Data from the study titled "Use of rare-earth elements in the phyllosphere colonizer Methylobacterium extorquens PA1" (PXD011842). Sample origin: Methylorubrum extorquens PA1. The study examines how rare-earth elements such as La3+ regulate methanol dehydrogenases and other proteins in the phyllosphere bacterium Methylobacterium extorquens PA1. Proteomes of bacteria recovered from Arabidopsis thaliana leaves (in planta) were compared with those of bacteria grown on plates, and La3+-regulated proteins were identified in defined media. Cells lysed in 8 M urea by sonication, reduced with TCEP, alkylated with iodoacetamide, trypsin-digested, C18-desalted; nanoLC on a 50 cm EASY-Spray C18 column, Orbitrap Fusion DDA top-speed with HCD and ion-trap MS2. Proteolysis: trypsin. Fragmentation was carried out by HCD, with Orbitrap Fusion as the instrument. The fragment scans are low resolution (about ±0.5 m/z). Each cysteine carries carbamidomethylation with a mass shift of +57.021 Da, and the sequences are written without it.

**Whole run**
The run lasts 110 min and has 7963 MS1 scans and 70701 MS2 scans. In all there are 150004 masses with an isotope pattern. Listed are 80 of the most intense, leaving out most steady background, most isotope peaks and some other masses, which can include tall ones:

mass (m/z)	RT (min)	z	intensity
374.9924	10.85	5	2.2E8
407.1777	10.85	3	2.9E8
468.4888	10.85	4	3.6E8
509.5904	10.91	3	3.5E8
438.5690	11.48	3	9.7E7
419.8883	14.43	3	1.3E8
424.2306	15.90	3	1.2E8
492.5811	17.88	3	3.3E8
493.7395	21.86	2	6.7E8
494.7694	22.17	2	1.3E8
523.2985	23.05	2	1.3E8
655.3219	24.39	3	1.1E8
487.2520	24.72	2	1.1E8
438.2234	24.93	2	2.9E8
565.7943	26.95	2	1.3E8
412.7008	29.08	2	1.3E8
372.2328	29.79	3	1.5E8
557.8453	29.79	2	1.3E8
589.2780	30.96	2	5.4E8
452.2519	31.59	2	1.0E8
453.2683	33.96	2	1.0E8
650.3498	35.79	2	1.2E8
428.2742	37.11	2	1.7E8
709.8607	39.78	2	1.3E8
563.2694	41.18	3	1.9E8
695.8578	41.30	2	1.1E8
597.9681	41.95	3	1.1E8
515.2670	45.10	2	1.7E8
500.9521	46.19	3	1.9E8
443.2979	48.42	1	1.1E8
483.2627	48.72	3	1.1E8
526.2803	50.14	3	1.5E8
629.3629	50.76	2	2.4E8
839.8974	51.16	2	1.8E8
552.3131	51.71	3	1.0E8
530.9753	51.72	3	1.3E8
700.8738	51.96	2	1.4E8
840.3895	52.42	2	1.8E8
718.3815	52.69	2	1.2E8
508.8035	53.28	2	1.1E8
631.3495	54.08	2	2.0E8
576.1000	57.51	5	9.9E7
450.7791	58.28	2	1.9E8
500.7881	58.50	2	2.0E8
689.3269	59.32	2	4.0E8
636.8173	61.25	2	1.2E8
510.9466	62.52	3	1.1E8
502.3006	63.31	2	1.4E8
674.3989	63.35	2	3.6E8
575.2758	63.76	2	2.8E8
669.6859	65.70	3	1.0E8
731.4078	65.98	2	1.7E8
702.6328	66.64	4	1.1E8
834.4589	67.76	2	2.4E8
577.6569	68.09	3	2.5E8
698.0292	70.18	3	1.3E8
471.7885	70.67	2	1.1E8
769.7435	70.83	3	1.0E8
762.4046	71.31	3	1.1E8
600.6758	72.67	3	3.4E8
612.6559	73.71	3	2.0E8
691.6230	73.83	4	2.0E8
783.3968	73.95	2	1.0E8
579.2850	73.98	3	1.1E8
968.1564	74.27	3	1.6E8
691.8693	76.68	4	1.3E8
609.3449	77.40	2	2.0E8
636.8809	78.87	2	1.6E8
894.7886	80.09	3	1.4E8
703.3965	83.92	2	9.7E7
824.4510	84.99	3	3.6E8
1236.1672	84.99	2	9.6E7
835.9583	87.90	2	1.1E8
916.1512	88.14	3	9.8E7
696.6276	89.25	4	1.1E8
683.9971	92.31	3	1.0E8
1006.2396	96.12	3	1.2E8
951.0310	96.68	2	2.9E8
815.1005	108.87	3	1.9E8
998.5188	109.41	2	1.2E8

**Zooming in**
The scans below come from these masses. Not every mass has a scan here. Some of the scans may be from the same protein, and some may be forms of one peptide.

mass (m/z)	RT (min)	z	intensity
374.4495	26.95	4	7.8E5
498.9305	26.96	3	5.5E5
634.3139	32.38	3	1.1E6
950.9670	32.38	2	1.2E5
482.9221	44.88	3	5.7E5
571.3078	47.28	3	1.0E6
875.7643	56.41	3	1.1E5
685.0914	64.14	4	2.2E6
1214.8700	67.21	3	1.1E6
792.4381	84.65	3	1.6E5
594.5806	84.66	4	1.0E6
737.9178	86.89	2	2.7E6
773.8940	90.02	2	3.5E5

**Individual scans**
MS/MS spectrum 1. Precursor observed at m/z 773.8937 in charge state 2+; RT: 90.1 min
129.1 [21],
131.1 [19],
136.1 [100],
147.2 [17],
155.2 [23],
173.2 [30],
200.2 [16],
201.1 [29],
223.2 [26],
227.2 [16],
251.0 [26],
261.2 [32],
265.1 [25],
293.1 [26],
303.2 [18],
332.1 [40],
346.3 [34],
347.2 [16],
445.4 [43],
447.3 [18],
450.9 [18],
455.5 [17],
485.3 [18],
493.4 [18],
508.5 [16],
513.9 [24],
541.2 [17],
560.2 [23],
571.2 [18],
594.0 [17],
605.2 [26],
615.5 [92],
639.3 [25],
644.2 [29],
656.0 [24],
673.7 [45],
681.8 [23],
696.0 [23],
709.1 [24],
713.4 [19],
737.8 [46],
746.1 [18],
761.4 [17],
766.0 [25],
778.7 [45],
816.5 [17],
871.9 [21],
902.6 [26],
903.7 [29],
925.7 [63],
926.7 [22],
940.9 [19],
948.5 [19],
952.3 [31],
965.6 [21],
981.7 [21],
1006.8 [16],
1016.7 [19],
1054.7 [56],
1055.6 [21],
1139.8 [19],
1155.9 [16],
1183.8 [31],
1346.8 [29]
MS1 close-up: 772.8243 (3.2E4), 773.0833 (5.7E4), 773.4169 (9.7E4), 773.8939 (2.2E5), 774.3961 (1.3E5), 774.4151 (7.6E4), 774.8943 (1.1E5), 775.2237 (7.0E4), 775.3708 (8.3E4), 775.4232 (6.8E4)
Peptide matches: {"LSYEEFYGILAGGK": 0.99}
Assigned peaks:
- 147.2: y1
- 261.2: y3
- 332.1: y4
- 445.4: y5
- 615.5: y7
- 778.7: y8
- 925.7: y9
- 1054.7: y10
- 1183.8: y11
- 1346.8: y12
- 201.1: b2
- 493.4: b4
- 129.1: y1-H2O
- 346.3: b3-H2O
- 173.2: a2
- 136.1: immonium Y
- 926.7: y9 isotope
- 1055.6: y10 isotope

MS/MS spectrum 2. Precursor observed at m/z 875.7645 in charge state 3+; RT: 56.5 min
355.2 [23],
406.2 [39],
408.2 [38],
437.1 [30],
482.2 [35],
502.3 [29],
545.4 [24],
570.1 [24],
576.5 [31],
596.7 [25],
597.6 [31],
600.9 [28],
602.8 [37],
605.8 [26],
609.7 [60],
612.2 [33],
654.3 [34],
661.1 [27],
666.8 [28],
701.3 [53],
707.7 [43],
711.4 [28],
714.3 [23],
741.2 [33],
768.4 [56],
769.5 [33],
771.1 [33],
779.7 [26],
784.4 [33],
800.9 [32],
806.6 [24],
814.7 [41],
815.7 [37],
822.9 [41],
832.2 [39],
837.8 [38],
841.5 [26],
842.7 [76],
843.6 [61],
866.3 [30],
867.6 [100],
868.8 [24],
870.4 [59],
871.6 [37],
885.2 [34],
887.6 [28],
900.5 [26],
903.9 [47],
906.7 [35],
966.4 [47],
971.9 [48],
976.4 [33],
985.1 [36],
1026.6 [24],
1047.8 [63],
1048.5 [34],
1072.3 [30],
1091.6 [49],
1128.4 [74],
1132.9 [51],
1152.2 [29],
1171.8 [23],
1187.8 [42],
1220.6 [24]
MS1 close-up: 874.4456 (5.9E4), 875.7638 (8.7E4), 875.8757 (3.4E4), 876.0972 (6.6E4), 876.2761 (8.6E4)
Peptide matches: not identified

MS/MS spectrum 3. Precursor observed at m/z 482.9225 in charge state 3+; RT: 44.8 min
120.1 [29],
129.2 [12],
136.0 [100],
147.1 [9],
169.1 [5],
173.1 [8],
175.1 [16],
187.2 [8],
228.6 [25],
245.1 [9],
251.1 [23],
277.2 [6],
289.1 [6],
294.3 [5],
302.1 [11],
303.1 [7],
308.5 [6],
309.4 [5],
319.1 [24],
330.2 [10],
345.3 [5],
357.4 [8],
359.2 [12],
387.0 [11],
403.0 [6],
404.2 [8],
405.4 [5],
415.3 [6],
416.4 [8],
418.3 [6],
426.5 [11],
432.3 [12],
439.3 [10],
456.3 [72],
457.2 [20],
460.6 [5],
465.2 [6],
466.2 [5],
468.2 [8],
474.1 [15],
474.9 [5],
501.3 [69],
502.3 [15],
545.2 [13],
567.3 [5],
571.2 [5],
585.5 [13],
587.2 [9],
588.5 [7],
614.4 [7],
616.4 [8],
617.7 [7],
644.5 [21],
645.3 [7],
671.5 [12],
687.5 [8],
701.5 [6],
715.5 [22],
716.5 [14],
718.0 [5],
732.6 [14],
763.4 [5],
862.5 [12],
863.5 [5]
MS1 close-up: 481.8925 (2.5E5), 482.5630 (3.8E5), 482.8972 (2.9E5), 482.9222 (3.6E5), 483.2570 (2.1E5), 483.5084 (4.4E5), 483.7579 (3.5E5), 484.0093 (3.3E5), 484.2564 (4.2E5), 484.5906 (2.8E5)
Peptide matches: {"AMRGEVAFEPALR": 0.99}
Assigned peaks:
- 175.1: y1
- 456.3: y4
- 585.5: y5
- 732.6: y6
- 416.4: b4
- 644.5: b6
- 715.5: b7
- 862.5: b8
- 439.3: y4-NH3
- 567.3: y5-H2O
- 359.2: y3 or b3
- 120.1: immonium F
- 457.2: y4 isotope
- 645.3: b6 isotope
- 863.5: b8 isotope

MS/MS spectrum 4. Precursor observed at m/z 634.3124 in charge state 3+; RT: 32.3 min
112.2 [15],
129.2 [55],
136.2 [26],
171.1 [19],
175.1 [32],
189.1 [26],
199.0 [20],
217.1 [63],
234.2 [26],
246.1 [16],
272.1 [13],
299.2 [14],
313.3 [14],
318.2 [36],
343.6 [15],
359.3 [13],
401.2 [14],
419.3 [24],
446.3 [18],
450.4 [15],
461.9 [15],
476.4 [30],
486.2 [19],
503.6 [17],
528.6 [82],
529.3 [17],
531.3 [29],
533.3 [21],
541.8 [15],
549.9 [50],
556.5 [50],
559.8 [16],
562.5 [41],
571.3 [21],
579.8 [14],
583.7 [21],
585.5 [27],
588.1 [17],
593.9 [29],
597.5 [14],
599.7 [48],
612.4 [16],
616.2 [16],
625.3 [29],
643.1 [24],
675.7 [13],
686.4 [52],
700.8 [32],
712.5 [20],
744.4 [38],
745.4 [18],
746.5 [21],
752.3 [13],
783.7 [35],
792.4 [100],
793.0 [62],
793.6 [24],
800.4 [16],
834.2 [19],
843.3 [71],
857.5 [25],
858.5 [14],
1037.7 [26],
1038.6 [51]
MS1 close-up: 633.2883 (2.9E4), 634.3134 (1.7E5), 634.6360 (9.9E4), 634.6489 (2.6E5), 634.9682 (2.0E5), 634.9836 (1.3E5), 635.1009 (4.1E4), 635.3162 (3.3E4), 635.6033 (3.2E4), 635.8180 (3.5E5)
Peptide matches: {"TDTPSDADLKGNPGIGQSK": 0.99}
Assigned peaks:
- 234.2: y2
- 419.3: y4
- 686.4: y7
- 800.4: y8
- 857.5: y9
- 549.9: y11++
- 643.1: y13++
- 700.8: y14++
- 792.4: y16++
- 528.6: y16+++
- 843.3: y17++
- 562.5: y17+++
- 217.1: b2
- 318.2: b3
- 129.2: y1-H2O
- 571.3: y6-H2O
- 199.0: b2-H2O
- 189.1: a2
- 401.2: y4-H2O or y8++
- 858.5: y9 isotope

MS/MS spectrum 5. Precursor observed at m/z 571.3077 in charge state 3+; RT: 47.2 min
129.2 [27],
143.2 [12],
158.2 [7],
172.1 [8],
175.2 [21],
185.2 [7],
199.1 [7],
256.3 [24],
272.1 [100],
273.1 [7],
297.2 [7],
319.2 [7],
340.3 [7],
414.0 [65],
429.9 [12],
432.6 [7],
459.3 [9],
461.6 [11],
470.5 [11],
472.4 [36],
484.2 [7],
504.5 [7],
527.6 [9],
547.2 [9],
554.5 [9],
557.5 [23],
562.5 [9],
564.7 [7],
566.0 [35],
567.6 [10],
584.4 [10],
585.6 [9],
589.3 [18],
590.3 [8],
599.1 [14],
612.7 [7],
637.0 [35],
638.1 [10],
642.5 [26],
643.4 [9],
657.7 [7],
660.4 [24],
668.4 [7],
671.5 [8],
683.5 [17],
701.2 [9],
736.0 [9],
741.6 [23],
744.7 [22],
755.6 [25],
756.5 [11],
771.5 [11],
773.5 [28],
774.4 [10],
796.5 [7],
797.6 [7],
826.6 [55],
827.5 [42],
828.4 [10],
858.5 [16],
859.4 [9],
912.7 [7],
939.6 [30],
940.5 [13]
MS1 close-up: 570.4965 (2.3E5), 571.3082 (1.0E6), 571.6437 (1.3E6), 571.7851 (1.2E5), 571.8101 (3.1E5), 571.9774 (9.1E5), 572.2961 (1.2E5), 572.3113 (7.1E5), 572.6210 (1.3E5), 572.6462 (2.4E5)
Peptide matches: {"RNEALGNAILATTDPR": 0.99}
Assigned peaks:
- 175.2: y1
- 272.1: y2
- 589.3: y5
- 660.4: y6
- 773.5: y7
- 584.4: b5
- 826.6: b8
- 414.0: b8++
- 939.6: b9
- 562.5: b11++
- 158.2: y1-NH3
- 642.5: y6-H2O
- 129.2: a1
- 470.5: b9++ or y9-H2O++
- 755.6: b7 or y7-H2O
- 590.3: y5 isotope
- 643.4: y6-H2O isotope
- 774.4: y7 isotope
- 940.5: b9 isotope

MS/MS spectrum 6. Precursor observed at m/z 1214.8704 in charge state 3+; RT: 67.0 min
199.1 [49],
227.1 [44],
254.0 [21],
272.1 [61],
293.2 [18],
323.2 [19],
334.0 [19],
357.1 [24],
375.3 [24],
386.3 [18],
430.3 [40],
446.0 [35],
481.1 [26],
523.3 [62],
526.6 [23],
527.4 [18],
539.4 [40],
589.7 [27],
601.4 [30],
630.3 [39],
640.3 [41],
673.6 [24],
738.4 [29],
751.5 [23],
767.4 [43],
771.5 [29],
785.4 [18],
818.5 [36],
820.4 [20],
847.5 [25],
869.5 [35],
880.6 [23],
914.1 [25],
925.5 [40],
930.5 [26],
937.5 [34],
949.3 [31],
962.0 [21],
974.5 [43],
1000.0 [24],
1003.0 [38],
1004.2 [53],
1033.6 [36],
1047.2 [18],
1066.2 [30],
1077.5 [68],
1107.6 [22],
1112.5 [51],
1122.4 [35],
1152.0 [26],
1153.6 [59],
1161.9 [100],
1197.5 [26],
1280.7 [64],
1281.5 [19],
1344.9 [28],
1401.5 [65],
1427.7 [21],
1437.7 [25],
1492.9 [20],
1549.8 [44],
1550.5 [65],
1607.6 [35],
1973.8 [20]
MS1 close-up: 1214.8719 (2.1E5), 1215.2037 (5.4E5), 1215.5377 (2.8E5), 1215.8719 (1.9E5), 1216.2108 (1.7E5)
Peptide matches: {"GLTGTDPEAIEGDSTFEGDVENETTPEGGVDPNHR": 0.90}
Assigned peaks:
- 523.3: y4
- 1077.5: y10
- 539.4: y10++
- 589.7: y11++
- 640.3: y12++
- 962.0: y18++
- 767.4: y21+++
- 1344.9: y25++
- 1401.5: y26++
- 1549.8: y29++
- 1033.6: y29+++
- 1607.6: y30++
- 272.1: b3
- 430.3: b5
- 771.5: b8
- 386.3: b8++
- 527.4: b6-H2O
- 937.5: b10-H2O
- 880.6: b18-H2O++
- 1427.7: y27-H2O++ or b15-NH3

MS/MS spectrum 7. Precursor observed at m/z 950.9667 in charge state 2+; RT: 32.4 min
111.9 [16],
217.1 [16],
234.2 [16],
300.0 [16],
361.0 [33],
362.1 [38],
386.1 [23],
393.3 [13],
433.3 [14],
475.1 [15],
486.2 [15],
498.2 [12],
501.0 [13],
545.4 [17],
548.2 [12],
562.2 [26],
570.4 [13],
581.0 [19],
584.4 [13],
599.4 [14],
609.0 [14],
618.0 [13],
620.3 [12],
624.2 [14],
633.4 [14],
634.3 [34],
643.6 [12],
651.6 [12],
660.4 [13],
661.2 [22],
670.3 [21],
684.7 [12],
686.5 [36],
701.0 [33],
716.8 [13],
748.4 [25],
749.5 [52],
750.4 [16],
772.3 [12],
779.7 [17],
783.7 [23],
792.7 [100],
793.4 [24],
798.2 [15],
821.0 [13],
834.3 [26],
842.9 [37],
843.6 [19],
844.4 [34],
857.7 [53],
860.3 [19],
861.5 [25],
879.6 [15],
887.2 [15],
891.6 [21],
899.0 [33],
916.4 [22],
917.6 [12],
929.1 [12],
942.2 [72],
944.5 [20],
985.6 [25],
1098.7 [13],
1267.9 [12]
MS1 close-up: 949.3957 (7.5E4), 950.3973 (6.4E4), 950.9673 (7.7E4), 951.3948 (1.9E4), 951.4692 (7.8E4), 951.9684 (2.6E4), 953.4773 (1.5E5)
Same neutral mass as scan 4, in a different charge state and at about the same time. The peaks in common include that scan's b2, y2, y7, y9, y16++ and y17++.
Peptide matches: {"TDTPSDADLKGNPGIGQSK": 0.90}
Assigned peaks:
- 234.2: y2
- 362.1: y3
- 686.5: y7
- 857.7: y9
- 985.6: y10
- 1098.7: y11
- 792.7: y16++
- 842.9: y17++
- 217.1: b2
- 916.4: b9
- 670.3: b7-H2O
- 660.4: a7
- 942.2: prec-H2O++
- 917.6: b9 isotope

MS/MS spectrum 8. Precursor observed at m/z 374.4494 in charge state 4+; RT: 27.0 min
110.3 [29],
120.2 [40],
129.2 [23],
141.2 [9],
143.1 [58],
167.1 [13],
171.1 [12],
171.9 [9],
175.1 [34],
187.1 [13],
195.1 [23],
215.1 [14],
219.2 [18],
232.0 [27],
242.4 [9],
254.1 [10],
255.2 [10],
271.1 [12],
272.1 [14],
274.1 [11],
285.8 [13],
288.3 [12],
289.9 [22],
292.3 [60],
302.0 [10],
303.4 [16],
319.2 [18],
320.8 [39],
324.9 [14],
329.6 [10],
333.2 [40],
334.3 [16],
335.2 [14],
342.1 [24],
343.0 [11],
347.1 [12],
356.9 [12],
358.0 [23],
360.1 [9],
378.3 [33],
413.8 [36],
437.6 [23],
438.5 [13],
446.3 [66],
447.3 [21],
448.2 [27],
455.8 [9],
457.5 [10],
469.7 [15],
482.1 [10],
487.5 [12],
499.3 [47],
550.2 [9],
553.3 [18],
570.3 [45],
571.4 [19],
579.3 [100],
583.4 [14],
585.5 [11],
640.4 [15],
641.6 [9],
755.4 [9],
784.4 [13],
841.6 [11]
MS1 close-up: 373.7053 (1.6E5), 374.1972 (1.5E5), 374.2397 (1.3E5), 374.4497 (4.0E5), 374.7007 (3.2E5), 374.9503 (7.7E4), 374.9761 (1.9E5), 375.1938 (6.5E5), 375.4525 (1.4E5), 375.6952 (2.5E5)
Peptide matches: {"ANRLDVADGHLTGR": 0.99}
Assigned peaks:
- 175.1: y1
- 232.0: y2
- 333.2: y3
- 446.3: y4
- 583.4: y5
- 292.3: y5++
- 640.4: y6
- 320.8: y6++
- 755.4: y7
- 378.3: y7++
- 413.8: y8++
- 570.3: b5
- 285.8: b5++
- 215.1: y2-NH3
- 553.3: b5-NH3
- 447.3: y4 isotope
- 571.4: b5 isotope

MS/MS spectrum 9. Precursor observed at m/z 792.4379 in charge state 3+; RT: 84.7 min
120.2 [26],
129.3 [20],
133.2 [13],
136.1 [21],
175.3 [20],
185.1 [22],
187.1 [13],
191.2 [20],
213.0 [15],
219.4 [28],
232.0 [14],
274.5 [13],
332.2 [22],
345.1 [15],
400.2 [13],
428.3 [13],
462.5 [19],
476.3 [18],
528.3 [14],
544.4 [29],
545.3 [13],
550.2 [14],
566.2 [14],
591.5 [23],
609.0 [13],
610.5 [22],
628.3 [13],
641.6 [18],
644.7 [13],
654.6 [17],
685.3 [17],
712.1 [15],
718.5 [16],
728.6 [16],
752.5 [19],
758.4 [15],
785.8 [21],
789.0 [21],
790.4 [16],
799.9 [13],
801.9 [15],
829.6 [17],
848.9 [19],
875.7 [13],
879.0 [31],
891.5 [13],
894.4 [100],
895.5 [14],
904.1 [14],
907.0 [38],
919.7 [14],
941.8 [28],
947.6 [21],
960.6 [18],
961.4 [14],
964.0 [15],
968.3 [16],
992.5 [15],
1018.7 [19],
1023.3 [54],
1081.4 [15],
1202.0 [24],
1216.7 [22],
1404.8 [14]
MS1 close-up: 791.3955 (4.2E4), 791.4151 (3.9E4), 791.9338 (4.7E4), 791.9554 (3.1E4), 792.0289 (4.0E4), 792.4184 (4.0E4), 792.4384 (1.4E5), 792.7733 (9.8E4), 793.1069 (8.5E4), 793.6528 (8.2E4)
Peptide matches: {"AFISGLPTWGTLIGLTHHGAAVR": 0.99}
Assigned peaks:
- 175.3: y1
- 274.5: y2
- 610.5: y6
- 1018.7: y10
- 894.4: y17++
- 219.4: b2
- 332.2: b3
- 476.3: b5
- 191.2: a2
- 120.2: immonium F

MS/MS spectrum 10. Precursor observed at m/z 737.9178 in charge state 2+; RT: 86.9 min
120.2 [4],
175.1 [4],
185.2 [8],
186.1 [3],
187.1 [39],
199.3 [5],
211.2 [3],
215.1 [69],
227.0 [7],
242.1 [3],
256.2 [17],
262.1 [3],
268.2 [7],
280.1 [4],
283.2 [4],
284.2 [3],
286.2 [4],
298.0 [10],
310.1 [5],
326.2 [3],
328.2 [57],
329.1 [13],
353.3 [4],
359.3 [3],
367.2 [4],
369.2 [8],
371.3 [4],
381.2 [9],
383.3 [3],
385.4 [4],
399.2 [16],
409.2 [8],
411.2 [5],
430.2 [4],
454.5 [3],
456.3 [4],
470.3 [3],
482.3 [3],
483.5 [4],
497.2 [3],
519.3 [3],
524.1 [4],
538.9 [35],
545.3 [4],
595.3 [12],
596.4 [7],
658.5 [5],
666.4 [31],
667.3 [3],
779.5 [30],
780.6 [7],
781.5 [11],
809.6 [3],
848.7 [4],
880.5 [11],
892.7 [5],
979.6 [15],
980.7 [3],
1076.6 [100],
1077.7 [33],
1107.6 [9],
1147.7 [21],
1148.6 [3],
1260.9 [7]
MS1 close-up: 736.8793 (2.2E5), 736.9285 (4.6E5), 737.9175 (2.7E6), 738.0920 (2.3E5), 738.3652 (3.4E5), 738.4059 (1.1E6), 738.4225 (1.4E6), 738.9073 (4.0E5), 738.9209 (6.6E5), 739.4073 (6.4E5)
Peptide matches: {"TLIAPSILAADFSR": 0.50, "TLLAPSILAADFSR": 0.50}
These differ only by I and L, which have the same mass.
Assigned peaks, taking the likeliest candidate:
- 175.1: y1
- 262.1: y2
- 409.2: y3
- 524.1: y4
- 595.3: y5
- 666.4: y6
- 779.5: y7
- 979.6: y9
- 1076.6: y10
- 538.9: y10++
- 1147.7: y11
- 215.1: b2
- 328.2: b3
- 399.2: b4
- 809.6: b8
- 880.5: b9
- 187.1: a2
- 371.3: a4
- 781.5: a8
- 381.2: b4-H2O or y7-H2O++
- 120.2: immonium F
- 667.3: y6 isotope
- 780.6: y7 isotope
- 980.7: y9 isotope
- 1077.7: y10 isotope
- 1148.6: y11 isotope

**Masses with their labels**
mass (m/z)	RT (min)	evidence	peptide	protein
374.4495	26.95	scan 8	ANRLDVADGHLTGR	serB
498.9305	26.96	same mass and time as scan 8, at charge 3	ANRLDVADGHLTGR	serB
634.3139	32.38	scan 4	TDTPSDADLKGNPGIGQSK	Uncharacterized protein (A0A1S1PAE2)
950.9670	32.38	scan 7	TDTPSDADLKGNPGIGQSK	Uncharacterized protein (A0A1S1PAE2)
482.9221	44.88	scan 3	AMRGEVAFEPALR	serB
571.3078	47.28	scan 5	RNEALGNAILATTDPR	Histidinol-phosphatase (B7KTZ3)
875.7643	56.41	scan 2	unassigned	-
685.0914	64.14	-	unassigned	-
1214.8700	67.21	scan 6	GLTGTDPEAIEGDSTFEGDVENETTPEGGVDPNHR	Uncharacterized protein (A0A1S1PAE2)
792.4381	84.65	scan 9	AFISGLPTWGTLIGLTHHGAAVR	Histidinol-phosphatase (B7KTZ3)
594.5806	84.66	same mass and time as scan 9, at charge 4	AFISGLPTWGTLIGLTHHGAAVR	Histidinol-phosphatase (B7KTZ3)
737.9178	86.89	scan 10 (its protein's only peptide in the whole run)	TLIAPSILAADFSR (I or L uncertain)	rpe (rests on one peptide)
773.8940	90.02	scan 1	LSYEEFYGILAGGK	C-type cytochrome (A0A1S1P997)

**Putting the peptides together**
- Scans 3 and 8: 2 peptides of Phosphoserine phosphatase (serB, A0AAX3W9Z8, Methylorubrum extorquens). These scans cover residues 120-132 and 199-212 of its 298 residues.
- Scans 4, 6 and 7: 2 peptides of Uncharacterized protein (BK022_08945, A0A1S1PAE2, Methylorubrum extorquens). These scans cover residues 7-60 of its 65 residues.
- Scans 5 and 9: 2 peptides of Histidinol-phosphatase (Mchl_5019, B7KTZ3, Methylorubrum extorquens). These scans cover residues 95-117 and 151-166 of its 263 residues.